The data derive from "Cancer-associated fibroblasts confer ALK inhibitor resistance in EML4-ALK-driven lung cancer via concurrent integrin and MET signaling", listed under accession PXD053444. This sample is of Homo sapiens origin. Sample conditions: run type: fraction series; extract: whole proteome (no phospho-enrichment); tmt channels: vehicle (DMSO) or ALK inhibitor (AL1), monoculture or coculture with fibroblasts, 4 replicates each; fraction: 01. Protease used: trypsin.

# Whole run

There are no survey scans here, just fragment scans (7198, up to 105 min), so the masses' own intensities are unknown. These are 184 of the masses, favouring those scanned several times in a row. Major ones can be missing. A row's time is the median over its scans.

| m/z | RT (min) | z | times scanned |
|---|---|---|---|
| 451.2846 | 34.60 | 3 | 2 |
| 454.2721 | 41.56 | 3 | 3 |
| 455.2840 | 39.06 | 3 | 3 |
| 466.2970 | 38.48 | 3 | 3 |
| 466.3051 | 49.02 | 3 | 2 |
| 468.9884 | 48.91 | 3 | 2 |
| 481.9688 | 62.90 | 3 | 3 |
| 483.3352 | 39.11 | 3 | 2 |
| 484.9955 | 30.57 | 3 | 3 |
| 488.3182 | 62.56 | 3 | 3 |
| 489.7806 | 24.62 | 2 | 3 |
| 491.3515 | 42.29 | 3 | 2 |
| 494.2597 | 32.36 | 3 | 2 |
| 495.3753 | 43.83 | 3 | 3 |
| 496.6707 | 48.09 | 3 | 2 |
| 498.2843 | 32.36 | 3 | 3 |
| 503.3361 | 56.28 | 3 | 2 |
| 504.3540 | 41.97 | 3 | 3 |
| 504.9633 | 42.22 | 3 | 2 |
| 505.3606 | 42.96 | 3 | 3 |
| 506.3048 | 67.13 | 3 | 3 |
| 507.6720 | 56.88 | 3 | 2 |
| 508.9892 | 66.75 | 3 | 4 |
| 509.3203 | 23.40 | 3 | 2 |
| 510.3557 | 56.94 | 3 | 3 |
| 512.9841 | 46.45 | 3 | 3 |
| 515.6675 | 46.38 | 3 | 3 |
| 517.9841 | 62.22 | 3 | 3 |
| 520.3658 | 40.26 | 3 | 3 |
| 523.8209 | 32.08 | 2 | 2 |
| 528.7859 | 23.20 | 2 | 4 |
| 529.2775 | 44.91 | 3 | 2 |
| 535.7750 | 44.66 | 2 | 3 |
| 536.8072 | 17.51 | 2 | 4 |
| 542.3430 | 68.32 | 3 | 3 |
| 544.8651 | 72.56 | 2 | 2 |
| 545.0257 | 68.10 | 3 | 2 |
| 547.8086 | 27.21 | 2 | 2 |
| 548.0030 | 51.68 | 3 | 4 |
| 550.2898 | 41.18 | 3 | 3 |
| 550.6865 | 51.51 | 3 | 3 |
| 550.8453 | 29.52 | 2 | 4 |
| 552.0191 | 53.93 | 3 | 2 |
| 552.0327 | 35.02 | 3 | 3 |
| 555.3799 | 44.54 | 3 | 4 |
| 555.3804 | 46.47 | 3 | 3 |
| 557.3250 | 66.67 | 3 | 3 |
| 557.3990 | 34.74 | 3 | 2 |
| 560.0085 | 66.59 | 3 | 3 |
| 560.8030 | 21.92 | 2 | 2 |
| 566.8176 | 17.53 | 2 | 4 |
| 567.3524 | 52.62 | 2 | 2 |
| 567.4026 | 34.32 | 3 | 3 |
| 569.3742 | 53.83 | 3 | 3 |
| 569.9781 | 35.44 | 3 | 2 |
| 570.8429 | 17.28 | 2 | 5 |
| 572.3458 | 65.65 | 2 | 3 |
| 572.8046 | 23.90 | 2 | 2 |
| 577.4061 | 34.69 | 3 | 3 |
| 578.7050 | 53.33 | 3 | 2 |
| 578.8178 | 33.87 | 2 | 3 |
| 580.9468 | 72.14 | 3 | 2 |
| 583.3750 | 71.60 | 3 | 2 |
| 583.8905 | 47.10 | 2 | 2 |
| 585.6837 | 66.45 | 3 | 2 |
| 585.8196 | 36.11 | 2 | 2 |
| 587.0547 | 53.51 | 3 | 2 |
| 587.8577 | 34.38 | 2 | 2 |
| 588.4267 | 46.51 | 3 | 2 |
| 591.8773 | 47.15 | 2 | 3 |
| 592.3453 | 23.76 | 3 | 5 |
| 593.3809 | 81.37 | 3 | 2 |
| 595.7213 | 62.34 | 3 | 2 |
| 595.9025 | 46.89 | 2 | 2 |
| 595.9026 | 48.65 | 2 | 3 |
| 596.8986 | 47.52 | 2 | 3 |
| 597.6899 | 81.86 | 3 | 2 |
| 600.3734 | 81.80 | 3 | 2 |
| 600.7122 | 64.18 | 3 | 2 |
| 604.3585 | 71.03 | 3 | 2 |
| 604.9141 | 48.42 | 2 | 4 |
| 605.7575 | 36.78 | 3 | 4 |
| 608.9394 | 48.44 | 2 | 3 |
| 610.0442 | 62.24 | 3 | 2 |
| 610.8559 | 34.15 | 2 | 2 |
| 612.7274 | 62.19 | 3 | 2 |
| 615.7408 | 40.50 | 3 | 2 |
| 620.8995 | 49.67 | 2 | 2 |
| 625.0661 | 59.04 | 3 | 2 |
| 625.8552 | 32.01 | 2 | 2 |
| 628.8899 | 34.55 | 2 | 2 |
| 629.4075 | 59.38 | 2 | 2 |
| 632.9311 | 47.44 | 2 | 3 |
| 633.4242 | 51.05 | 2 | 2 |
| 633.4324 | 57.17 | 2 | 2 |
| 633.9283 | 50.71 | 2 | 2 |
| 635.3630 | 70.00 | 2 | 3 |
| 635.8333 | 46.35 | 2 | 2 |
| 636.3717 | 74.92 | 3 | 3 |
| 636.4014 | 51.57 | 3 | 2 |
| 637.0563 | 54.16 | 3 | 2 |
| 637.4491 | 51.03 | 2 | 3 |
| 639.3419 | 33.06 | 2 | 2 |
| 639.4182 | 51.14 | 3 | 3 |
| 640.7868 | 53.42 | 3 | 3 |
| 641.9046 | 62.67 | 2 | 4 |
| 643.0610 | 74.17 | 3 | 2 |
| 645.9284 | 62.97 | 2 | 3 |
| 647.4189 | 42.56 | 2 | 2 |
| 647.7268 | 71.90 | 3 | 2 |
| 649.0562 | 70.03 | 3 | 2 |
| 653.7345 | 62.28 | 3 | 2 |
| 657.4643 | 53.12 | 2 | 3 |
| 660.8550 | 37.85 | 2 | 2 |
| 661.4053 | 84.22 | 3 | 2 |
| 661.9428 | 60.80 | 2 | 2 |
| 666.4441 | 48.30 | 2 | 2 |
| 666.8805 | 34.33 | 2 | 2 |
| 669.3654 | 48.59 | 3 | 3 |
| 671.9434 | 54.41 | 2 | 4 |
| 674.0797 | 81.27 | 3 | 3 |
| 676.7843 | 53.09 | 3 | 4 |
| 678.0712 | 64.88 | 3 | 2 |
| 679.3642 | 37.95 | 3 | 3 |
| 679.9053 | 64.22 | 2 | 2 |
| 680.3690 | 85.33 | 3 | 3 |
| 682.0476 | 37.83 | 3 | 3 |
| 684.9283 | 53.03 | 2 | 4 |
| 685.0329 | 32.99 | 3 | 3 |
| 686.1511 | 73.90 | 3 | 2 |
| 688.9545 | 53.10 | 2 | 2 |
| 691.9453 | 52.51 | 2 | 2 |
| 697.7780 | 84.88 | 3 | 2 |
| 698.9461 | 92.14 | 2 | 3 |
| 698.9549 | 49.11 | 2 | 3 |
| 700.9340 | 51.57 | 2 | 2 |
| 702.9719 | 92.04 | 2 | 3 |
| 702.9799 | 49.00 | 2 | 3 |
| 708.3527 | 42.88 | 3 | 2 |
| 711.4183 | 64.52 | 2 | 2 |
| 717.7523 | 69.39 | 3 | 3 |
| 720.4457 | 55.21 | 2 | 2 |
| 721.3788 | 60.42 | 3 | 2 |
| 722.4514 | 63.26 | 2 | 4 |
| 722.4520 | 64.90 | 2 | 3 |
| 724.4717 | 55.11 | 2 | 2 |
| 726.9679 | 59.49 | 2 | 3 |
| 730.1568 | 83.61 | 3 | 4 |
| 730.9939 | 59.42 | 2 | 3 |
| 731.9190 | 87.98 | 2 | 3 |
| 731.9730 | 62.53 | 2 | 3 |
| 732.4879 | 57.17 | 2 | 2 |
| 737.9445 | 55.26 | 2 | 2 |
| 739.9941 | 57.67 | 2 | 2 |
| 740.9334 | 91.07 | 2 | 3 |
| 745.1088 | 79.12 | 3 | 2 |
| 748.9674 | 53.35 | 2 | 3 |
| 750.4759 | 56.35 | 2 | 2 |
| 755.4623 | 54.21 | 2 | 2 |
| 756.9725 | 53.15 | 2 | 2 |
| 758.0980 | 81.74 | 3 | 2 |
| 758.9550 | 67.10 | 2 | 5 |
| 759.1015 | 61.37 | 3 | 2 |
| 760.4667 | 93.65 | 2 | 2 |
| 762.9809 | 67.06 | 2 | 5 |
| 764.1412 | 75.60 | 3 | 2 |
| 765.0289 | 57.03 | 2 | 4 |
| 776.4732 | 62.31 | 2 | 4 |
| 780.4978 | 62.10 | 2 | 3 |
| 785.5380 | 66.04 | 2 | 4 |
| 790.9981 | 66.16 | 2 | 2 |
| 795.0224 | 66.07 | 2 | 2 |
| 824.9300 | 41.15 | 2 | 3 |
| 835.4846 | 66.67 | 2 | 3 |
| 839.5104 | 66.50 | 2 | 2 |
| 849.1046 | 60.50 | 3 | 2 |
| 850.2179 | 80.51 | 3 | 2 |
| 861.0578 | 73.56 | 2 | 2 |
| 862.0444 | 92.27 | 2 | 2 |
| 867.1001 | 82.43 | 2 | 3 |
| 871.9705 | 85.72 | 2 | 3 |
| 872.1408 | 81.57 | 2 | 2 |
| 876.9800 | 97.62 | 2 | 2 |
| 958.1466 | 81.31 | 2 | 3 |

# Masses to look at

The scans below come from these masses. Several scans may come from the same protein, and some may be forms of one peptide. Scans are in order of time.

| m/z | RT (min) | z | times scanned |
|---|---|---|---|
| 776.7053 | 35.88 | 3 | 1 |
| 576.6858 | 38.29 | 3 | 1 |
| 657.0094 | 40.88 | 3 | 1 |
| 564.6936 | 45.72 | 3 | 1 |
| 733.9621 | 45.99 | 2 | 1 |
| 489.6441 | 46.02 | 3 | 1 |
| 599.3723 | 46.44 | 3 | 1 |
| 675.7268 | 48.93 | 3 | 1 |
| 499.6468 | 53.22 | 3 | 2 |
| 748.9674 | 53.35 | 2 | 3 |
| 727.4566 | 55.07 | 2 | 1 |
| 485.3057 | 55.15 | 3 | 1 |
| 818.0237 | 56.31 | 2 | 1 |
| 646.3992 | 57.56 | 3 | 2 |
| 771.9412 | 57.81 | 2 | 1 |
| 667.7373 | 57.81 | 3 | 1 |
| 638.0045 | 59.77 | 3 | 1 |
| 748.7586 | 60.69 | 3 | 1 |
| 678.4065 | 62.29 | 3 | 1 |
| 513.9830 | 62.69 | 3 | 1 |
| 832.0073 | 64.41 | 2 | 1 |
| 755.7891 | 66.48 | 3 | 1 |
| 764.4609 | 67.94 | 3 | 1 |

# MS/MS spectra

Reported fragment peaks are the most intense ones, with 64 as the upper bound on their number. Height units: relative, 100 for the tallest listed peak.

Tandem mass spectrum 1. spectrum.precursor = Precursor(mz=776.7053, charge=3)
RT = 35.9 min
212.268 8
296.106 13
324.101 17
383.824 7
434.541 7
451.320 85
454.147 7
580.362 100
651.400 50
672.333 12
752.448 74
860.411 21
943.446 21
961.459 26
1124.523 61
Top hit: TTRTPDTSTYC(cam)YETAEK(tmtpro) (very high)
Source protein: Microtubule-associated protein 1B (MAP1B, P46821)
Peak annotations:
* 451.320 = y1 +K(tmtpro)
* 580.362 = y2 +E
* 651.400 = y3 +A
* 752.448 = y4 +T
* 672.333 = b6
* 860.411 = b8 +TS
* 961.459 = b9 +T
* 1124.523 = b10 +Y
* 943.446 = b9-18
* 296.106 = YC(cam)-28 internal
* 324.101 = YC(cam) internal

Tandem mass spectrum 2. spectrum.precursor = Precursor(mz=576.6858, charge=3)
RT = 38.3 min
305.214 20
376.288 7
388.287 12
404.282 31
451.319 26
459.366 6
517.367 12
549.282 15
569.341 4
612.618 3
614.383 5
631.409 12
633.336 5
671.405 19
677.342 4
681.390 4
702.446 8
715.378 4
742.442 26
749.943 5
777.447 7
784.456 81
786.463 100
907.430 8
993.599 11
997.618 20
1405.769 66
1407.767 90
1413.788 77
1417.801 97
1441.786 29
Top hit: (tmtpro)-VLNAQRAGYK(tmtpro) (very high)
Source protein: E3 ubiquitin-protein ligase RNF13 (RNF13, O43567)
Peak annotations:
* 451.319 = y1 +K(tmtpro)
* 614.383 = y2 +Y
* 671.405 = y3 +G
* 742.442 = y4 +A
* 404.282 = b1 +(tmtpro)-V
* 517.367 = b2 +L
* 631.409 = b3 +N
* 702.446 = b4 +A
* 376.288 = a1
* 305.214 = whole tag

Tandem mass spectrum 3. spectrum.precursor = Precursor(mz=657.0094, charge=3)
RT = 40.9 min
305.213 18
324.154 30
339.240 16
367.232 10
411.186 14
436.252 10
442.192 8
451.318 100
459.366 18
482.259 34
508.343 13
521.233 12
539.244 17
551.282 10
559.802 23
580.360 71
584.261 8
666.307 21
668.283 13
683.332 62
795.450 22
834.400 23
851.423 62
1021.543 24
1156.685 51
Top hit: PGLVDSNPAPPESQEK(tmtpro) (very high)
Source protein: Cytochrome c oxidase copper chaperone (COX17, Q14061)
Peak annotations:
* 451.318 = y1 +K(tmtpro)
* 580.360 = y2 +E
* 795.450 = y4 +SQ
* 1021.543 = y6 +PE
* 559.802 = y7^2+ +P
* 367.232 = b4
* 482.259 = b5 +D
* 683.332 = b7 +SN
* 851.423 = b9 +PA
* 551.282 = b6-18
* 666.307 = b7-17
* 834.400 = b9-17
* 339.240 = a4
* 324.154 = PPE internal
* 411.186 = PPES internal
* 442.192 = PESQ internal
* 539.244 = PPESQ internal
* 668.283 = PPESQE internal
* 305.213 = whole tag

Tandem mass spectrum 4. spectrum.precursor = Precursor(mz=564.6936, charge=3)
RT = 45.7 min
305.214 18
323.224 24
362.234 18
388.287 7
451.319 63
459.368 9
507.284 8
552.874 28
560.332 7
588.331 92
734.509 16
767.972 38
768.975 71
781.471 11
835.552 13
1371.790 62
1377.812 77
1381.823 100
Top hit: (tmtpro)-GPEIRTGLIK(tmtpro) (very high)
Source protein: Pyruvate kinase PKM (PKM, P14618)
Peak annotations:
* 451.319 = y1 +K(tmtpro)
* 734.509 = y4 +GLI
* 835.552 = y5 +T
* 552.874 = y7^2+ +IR
* 362.234 = b1 +(tmtpro)-G
* 588.331 = b3 +PE
* 560.332 = a3
* 305.214 = whole tag

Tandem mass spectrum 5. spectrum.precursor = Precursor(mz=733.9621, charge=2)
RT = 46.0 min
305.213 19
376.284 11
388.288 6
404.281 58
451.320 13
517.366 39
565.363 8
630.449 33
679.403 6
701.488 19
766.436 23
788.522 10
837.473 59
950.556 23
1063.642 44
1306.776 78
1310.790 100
Top hit: (tmtpro)-VLIASNNK(tmtpro) (very high)
Source protein: Leucine-rich repeat and calponin homology domain-containing protein 1 (LRCH1, Q9Y2L9) (or a close relative)
Peak annotations:
* 451.320 = y1 +K(tmtpro)
* 565.363 = y2 +N
* 679.403 = y3 +N
* 766.436 = y4 +S
* 837.473 = y5 +A
* 950.556 = y6 +I
* 1063.642 = y7 +L
* 404.281 = b1 +(tmtpro)-V
* 517.366 = b2 +L
* 630.449 = b3 +I
* 701.488 = b4 +A
* 788.522 = b5 +S
* 376.284 = a1
* 305.213 = whole tag

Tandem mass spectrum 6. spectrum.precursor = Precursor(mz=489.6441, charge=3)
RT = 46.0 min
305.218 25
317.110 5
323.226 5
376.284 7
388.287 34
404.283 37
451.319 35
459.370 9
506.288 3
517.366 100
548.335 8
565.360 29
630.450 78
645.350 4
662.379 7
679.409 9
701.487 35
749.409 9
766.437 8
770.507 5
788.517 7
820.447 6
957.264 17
Same neutral mass as scan 5, at another charge and at about the same time. Shared peaks include scan 5's b2, b3, b4, b5, y1, y2, y3 and y4.
Top hit: (tmtpro)-VLIASNNK(tmtpro) (very high)
Source protein: Leucine-rich repeat and calponin homology domain-containing protein 1 (LRCH1, Q9Y2L9) (or a close relative)
Peak annotations:
* 451.319 = y1 +K(tmtpro)
* 565.360 = y2 +N
* 679.409 = y3 +N
* 766.437 = y4 +S
* 404.283 = b1 +(tmtpro)-V
* 517.366 = b2 +L
* 630.450 = b3 +I
* 701.487 = b4 +A
* 788.517 = b5 +S
* 548.335 = y2-17
* 662.379 = y3-17
* 749.409 = y4-17
* 820.447 = y5-17
* 770.507 = b5-18
* 376.284 = a1

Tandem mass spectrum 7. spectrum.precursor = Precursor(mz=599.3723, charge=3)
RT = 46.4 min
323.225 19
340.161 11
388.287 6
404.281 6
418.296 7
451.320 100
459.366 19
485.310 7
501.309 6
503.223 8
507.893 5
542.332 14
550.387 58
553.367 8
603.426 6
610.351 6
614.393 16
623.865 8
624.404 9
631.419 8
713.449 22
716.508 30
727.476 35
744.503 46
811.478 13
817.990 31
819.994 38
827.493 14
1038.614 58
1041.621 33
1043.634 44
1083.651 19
Top hit: (tmtpro)-RGLIPQNYVK(tmtpro) (very high)
Source protein: Rho GTPase-activating protein 10 (ARHGAP10, A1A4S6)
Peak annotations:
* 451.320 = y1 +K(tmtpro)
* 550.387 = y2 +V
* 713.449 = y3 +Y
* 827.493 = y4 +N
* 631.419 = b3 +(tmtpro)-RGL
* 744.503 = b4 +I
* 485.310 = b6^2+ +PQ
* 1083.651 = b7 +N
* 542.332 = b7^2+
* 623.865 = b8^2+ +Y
* 501.309 = b2-17
* 614.393 = b3-17
* 727.476 = b4-17
* 603.426 = a3
* 716.508 = a4
* 340.161 = PQN internal
* 503.223 = PQNY internal

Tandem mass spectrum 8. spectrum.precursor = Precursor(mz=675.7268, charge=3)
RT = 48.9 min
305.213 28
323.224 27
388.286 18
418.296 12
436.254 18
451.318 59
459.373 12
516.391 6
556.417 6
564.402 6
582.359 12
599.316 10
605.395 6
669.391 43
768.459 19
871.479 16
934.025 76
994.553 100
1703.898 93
Top hit: (tmtpro)-MYK(tmtpro)PEVSMK(tmtpro) (very high)
Source protein: Protein diaphanous homolog 2 (DIAPH2, O60879)
Peak annotations:
* 451.318 = y1 +K(tmtpro)
* 582.359 = y2 +M
* 669.391 = y3 +S
* 768.459 = y4 +V
* 994.553 = y6 +PE
* 436.254 = b1 +(tmtpro)-M
* 599.316 = b2 +Y
* 305.213 = whole tag

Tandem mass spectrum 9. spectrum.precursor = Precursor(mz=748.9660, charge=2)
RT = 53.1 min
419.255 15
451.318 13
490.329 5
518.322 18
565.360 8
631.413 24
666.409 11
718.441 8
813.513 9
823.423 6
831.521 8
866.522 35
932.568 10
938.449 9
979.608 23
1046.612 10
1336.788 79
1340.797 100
Top hit: (tmtpro)-NVLSLTNK(tmtpro) (very high)
Source protein: Integrin beta-1 (ITGB1, P05556)
Peak annotations:
* 451.318 = y1 +K(tmtpro)
* 565.360 = y2 +N
* 666.409 = y3 +T
* 866.522 = y5 +SL
* 979.608 = y6 +L
* 419.255 = b1 +(tmtpro)-N
* 518.322 = b2 +V
* 631.413 = b3 +L
* 718.441 = b4 +S
* 831.521 = b5 +L
* 932.568 = b6 +T
* 1046.612 = b7 +N
* 813.513 = b5-18
* 490.329 = a2

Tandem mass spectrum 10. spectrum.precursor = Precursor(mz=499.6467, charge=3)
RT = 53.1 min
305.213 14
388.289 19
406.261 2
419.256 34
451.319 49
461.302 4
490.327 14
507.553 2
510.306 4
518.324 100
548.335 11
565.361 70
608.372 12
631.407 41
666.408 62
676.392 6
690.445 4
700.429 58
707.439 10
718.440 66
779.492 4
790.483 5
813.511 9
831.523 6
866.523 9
The same neutral mass as scan 9, in a different charge state and at about the same time. The peaks in common include that scan's b2, b3, b4, b5, y1, y2, y3 and y5.
Top hit: (tmtpro)-NVLSLTNK(tmtpro) (very high)
Source protein: Integrin beta-1 (ITGB1, P05556)
Peak annotations:
* 451.319 = y1 +K(tmtpro)
* 565.361 = y2 +N
* 666.408 = y3 +T
* 779.492 = y4 +L
* 866.523 = y5 +S
* 419.256 = b1 +(tmtpro)-N
* 518.324 = b2 +V
* 631.407 = b3 +L
* 718.440 = b4 +S
* 831.523 = b5 +L
* 548.335 = y2-17
* 700.429 = b4-18
* 813.511 = b5-18
* 490.327 = a2
* 690.445 = a4
* 305.213 = whole tag

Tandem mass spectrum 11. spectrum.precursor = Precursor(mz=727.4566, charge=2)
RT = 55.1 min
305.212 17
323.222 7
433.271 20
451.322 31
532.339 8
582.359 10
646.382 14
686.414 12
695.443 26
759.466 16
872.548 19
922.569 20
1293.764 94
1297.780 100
Top hit: (tmtpro)-QVNILMK(tmtpro) (very high)
Source protein: Exocyst complex component 1 (EXOC1, Q9NV70)
Peak annotations:
* 451.322 = y1 +K(tmtpro)
* 582.359 = y2 +M
* 695.443 = y3 +L
* 922.569 = y5 +NI
* 433.271 = b1 +(tmtpro)-Q
* 532.339 = b2 +V
* 646.382 = b3 +N
* 759.466 = b4 +I
* 872.548 = b5 +L
* 305.212 = whole tag

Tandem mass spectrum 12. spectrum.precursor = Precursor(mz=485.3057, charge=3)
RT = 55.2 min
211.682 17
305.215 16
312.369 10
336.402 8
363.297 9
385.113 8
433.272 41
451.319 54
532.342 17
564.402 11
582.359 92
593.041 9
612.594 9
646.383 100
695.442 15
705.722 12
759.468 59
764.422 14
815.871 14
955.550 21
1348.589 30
Same neutral mass as scan 11, in a different charge state and at about the same time. Recurring here: scan 11's b1, b2, b3, b4, y1, y2 and y3.
Top hit: (tmtpro)-QVNILMK(tmtpro) (very high)
Source protein: Exocyst complex component 1 (EXOC1, Q9NV70)
Peak annotations:
* 451.319 = y1 +K(tmtpro)
* 582.359 = y2 +M
* 695.442 = y3 +L
* 433.272 = b1 +(tmtpro)-Q
* 532.342 = b2 +V
* 646.383 = b3 +N
* 759.468 = b4 +I
* 305.215 = whole tag

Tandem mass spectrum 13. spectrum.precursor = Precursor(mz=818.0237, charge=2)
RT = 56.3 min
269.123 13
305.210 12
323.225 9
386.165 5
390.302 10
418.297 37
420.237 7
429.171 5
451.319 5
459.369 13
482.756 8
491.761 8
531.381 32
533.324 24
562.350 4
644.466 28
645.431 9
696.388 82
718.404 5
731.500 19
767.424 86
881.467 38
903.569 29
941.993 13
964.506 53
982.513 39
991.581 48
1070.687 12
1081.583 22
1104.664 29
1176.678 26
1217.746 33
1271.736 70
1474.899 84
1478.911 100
Top hit: (tmtpro)-LILQGNQIK(tmtpro) (high)
Source protein: Leucine-rich repeats and immunoglobulin-like domains protein 2 (LRIG2, O94898)
Peak annotations:
* 451.319 = y1 +K(tmtpro)
* 991.581 = y6
* 1104.664 = y7 +L
* 1217.746 = y8 +I
* 418.297 = b1 +(tmtpro)-L
* 531.381 = b2 +I
* 644.466 = b3 +L
* 390.302 = a1

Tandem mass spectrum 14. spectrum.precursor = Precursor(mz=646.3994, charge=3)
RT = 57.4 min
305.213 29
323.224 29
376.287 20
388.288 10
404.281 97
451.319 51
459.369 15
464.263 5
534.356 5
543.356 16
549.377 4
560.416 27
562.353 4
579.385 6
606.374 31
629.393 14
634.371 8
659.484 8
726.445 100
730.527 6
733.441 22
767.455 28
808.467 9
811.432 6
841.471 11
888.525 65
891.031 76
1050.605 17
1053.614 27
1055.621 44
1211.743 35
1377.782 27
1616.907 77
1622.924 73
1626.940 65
Top hit: (tmtpro)-VPQVRVLDFQK(tmtpro) (very high)
Source protein: U2 small nuclear ribonucleoprotein A' (SNRPA1, P09661)
Peak annotations:
* 451.319 = y1 +K(tmtpro)
* 726.445 = y3 +FQ
* 841.471 = y4 +D
* 1053.614 = y6 +VL
* 767.455 = y10^2+
* 404.281 = b1 +(tmtpro)-V
* 629.393 = b3 +PQ
* 1211.743 = b8
* 606.374 = b8^2+
* 562.353 = y2-17
* 376.287 = a1
* 305.213 = whole tag

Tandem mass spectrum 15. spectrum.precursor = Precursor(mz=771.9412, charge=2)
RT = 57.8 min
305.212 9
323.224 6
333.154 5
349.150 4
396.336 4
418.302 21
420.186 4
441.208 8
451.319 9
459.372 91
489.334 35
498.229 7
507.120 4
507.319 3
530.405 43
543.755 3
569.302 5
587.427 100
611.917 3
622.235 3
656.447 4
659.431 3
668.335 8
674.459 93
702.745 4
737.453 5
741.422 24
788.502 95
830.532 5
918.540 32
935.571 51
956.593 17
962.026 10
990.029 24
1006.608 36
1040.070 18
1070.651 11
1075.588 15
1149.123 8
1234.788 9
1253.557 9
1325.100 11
Top hit: no confident match

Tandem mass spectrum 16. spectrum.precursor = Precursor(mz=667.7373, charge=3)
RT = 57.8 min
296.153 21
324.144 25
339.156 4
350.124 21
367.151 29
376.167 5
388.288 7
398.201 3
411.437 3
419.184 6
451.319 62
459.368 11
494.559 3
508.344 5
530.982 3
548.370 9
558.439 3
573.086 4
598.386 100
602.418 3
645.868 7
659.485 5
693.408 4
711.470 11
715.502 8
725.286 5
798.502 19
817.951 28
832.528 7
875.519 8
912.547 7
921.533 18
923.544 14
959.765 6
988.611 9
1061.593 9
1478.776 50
Top hit: (tmtpro)-RVSVELTNSLFK(tmtpro) (very high)
Source protein: Junction plakoglobin (JUP, P14923)
Peak annotations:
* 451.319 = y1 +K(tmtpro)
* 598.386 = y2 +F
* 711.470 = y3 +L
* 798.502 = y4 +S
* 912.547 = y5 +N
* 875.519 = b5
* 988.611 = b6 +L
* 645.868 = b9^2+ +TNS
* 693.408 = b10-18^2+

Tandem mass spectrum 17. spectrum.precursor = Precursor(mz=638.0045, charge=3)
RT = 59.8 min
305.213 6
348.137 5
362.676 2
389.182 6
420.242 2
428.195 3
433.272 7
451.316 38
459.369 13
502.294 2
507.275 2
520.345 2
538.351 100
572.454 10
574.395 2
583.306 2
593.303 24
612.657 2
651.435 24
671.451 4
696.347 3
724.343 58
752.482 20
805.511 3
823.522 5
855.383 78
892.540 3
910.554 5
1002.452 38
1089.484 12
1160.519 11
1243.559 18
Top hit: (tmtpro)-QC(cam)MMFSATLSK(tmtpro) (very high)
Source protein: ATP-dependent RNA helicase DDX39A (DDX39A, O00148)
Peak annotations:
* 451.316 = y1 +K(tmtpro)
* 538.351 = y2 +S
* 651.435 = y3 +L
* 752.482 = y4 +T
* 823.522 = y5 +A
* 910.554 = y6 +S
* 433.272 = b1 +(tmtpro)-Q
* 593.303 = b2 +C(cam)
* 724.343 = b3 +M
* 855.383 = b4 +M
* 1002.452 = b5 +F
* 1089.484 = b6 +S
* 1160.519 = b7 +A
* 520.345 = y2-18
* 805.511 = y5-18
* 892.540 = y6-18
* 1243.559 = b8-18
* 696.347 = a3
* 305.213 = whole tag

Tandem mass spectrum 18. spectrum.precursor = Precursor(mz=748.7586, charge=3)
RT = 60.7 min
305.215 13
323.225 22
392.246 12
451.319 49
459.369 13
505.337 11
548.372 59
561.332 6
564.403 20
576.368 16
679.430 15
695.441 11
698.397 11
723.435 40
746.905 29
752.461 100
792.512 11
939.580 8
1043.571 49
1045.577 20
Top hit: (tmtpro)-SIAFPSIGSGRN(deam)GFPK(tmtpro) (high)
Source protein: Core histone macro-H2A.1 (MACROH2A1, O75367)
Peak annotations:
* 451.319 = y1 +K(tmtpro)
* 548.372 = y2 +P
* 695.441 = y3 +F
* 752.461 = y4 +G
* 392.246 = b1 +(tmtpro)-S
* 576.368 = b3 +IA
* 723.435 = b4 +F
* 746.905 = b12^2+
* 305.215 = whole tag

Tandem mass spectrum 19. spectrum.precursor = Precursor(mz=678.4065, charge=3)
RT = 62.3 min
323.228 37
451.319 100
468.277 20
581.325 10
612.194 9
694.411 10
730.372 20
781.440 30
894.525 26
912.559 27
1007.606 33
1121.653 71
Top hit: (tmtpro)-EFISIINPHNLK(tmtpro) (very high)
Source protein: Microtubule-actin cross-linking factor 1, isoforms 1/2/3/4/5 (MACF1, Q9UPN3)
Peak annotations:
* 451.319 = y1 +K(tmtpro)
* 912.559 = y5
* 581.325 = b2 +(tmtpro)-EF
* 694.411 = b3 +I
* 781.440 = b4 +S
* 894.525 = b5 +I
* 1007.606 = b6 +I
* 1121.653 = b7 +N

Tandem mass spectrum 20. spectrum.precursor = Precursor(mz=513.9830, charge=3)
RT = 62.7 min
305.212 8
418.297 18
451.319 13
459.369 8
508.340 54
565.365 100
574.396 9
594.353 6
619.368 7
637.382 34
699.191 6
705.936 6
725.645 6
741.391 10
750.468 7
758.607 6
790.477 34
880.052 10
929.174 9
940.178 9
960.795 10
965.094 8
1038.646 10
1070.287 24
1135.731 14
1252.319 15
Top hit: (tmtpro)-LFPQLEGK(tmtpro) (very high)
Source protein: All-trans-retinol 13,14-reductase (RETSAT, Q6NUM9)
Peak annotations:
* 451.319 = y1 +K(tmtpro)
* 508.340 = y2 +G
* 637.382 = y3 +E
* 750.468 = y4 +L
* 418.297 = b1 +(tmtpro)-L
* 565.365 = b2 +F
* 790.477 = b4 +PQ
* 619.368 = y3-18
* 305.212 = whole tag

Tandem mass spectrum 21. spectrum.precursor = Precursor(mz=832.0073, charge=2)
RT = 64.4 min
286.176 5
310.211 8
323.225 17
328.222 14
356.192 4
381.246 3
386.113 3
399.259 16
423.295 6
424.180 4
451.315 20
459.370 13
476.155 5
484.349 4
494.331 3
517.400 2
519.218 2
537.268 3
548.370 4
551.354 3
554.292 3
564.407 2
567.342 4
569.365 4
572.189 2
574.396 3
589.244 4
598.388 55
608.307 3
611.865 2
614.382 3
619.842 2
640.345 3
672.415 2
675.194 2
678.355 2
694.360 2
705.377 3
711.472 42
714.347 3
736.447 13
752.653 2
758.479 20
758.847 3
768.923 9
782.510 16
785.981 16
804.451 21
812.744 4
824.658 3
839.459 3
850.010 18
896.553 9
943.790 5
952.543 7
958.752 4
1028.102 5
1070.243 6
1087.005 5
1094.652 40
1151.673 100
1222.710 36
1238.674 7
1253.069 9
Top hit: IITLAGPTNAIFK(tmtpro) (very high)
Source protein: Poly(rC)-binding protein 2 (PCBP2, Q15366)
Peak annotations:
* 451.315 = y1 +K(tmtpro)
* 598.388 = y2 +F
* 711.472 = y3 +I
* 782.510 = y4 +A
* 896.553 = y5 +N
* 1094.652 = y7 +PT
* 1151.673 = y8 +G
* 1222.710 = y9 +A
* 611.865 = y9^2+
* 328.222 = b3 +IIT
* 569.365 = b6 +LAG
* 952.543 = b10
* 310.211 = b3-18
* 423.295 = b4-18
* 494.331 = b5-18
* 551.354 = b6-18
* 286.176 = TLA internal
* 399.259 = ITLA internal

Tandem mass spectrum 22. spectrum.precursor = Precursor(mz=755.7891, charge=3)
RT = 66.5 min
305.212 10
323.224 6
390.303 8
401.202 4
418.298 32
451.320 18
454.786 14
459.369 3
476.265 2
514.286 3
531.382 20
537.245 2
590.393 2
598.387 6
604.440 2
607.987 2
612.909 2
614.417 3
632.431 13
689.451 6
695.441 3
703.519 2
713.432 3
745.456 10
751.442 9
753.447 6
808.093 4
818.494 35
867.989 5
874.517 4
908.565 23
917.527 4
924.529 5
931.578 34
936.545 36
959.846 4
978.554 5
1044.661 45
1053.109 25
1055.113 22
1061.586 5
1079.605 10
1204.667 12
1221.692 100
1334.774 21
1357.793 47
Top hit: (tmtpro)-LLTGELLPTDGMIRK(tmtpro) (very high)
Source protein: ATP-binding cassette sub-family F member 2 (ABCF2, Q9UG63)
Peak annotations:
* 451.320 = y1 +K(tmtpro)
* 908.565 = y5
* 454.786 = y5^2+
* 1221.692 = y8 +PTD
* 1334.774 = y9 +L
* 867.989 = y13^2+
* 924.529 = y14^2+ +L
* 418.298 = b1 +(tmtpro)-L
* 531.382 = b2 +L
* 632.431 = b3 +T
* 689.451 = b4 +G
* 818.494 = b5 +E
* 931.578 = b6 +L
* 1044.661 = b7 +L
* 1357.793 = b10 +PTD
* 590.393 = y2-17
* 1204.667 = y8-17
* 614.417 = b3-18
* 390.303 = a1
* 604.440 = a3
* 401.202 = LTGE internal
* 305.212 = whole tag

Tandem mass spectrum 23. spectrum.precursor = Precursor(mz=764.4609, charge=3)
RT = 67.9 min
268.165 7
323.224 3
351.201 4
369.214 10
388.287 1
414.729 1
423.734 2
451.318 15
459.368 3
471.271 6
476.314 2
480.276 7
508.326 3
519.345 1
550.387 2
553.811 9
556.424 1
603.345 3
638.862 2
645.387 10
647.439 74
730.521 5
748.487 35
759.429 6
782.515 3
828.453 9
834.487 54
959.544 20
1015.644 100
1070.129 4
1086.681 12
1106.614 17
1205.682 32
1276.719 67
Top hit: (tmtpro)-GSPVNSLFVAPAVTPVK(tmtpro) (very high)
Source protein: Cyclic GMP-AMP phosphodiesterase SMPDL3A (SMPDL3A, Q92484)
Peak annotations:
* 451.318 = y1 +K(tmtpro)
* 550.387 = y2 +V
* 647.439 = y3 +P
* 748.487 = y4 +T
* 1015.644 = y7 +PAV
* 508.326 = y7^2+
* 1086.681 = y8 +A
* 645.387 = b4
* 759.429 = b5 +N
* 959.544 = b7 +SL
* 1106.614 = b8 +F
* 1205.682 = b9 +V
* 1276.719 = b10 +A
* 828.453 = b6-18
* 268.165 = VAP internal
* 369.214 = PAVT internal

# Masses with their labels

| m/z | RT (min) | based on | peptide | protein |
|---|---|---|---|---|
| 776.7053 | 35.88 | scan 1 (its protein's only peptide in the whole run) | TTRTPDTSTYC(cam)YETAEK(tmtpro) | MAP1B (rests on one peptide) |
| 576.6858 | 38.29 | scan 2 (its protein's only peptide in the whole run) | (tmtpro)-VLNAQRAGYK(tmtpro) | RNF13 (rests on one peptide) |
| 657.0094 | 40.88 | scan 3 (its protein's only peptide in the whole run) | PGLVDSNPAPPESQEK(tmtpro) | COX17 (rests on one peptide) |
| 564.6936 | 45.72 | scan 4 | (tmtpro)-GPEIRTGLIK(tmtpro) | PKM |
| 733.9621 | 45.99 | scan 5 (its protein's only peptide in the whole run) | (tmtpro)-VLIASNNK(tmtpro) | LRCH1 (or a close relative) (rests on one peptide) |
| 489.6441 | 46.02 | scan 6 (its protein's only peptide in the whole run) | (tmtpro)-VLIASNNK(tmtpro) | LRCH1 (or a close relative) (rests on one peptide) |
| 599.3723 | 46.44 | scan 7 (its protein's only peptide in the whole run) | (tmtpro)-RGLIPQNYVK(tmtpro) | ARHGAP10 (rests on one peptide) |
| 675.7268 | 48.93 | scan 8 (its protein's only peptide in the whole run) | (tmtpro)-MYK(tmtpro)PEVSMK(tmtpro) | DIAPH2 (rests on one peptide) |
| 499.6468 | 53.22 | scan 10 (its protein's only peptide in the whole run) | (tmtpro)-NVLSLTNK(tmtpro) | ITGB1 (rests on one peptide) |
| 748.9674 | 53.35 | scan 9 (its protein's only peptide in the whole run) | (tmtpro)-NVLSLTNK(tmtpro) | ITGB1 (rests on one peptide) |
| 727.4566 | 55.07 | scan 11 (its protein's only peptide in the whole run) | (tmtpro)-QVNILMK(tmtpro) | EXOC1 (rests on one peptide) |
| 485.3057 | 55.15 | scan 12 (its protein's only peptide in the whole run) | (tmtpro)-QVNILMK(tmtpro) | EXOC1 (rests on one peptide) |
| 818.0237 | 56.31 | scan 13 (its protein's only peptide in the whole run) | (tmtpro)-LILQGNQIK(tmtpro) | LRIG2 (rests on one peptide) |
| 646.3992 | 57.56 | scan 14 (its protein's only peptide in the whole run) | (tmtpro)-VPQVRVLDFQK(tmtpro) | SNRPA1 (rests on one peptide) |
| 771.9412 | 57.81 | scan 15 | unlabelled | - |
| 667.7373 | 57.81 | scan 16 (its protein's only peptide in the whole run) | (tmtpro)-RVSVELTNSLFK(tmtpro) | JUP (rests on one peptide) |
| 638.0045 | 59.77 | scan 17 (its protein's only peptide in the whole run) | (tmtpro)-QC(cam)MMFSATLSK(tmtpro) | DDX39A (rests on one peptide) |
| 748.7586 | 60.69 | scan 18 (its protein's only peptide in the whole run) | (tmtpro)-SIAFPSIGSGRN(deam)GFPK(tmtpro) | MACROH2A1 (rests on one peptide) |
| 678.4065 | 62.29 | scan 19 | (tmtpro)-EFISIINPHNLK(tmtpro) | MACF1 |
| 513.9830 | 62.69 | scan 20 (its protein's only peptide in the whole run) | (tmtpro)-LFPQLEGK(tmtpro) | RETSAT (rests on one peptide) |
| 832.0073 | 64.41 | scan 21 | IITLAGPTNAIFK(tmtpro) | PCBP2 |
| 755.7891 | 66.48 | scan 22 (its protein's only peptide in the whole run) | (tmtpro)-LLTGELLPTDGMIRK(tmtpro) | ABCF2 (rests on one peptide) |
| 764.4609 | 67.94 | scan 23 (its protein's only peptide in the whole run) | (tmtpro)-GSPVNSLFVAPAVTPVK(tmtpro) | SMPDL3A (rests on one peptide) |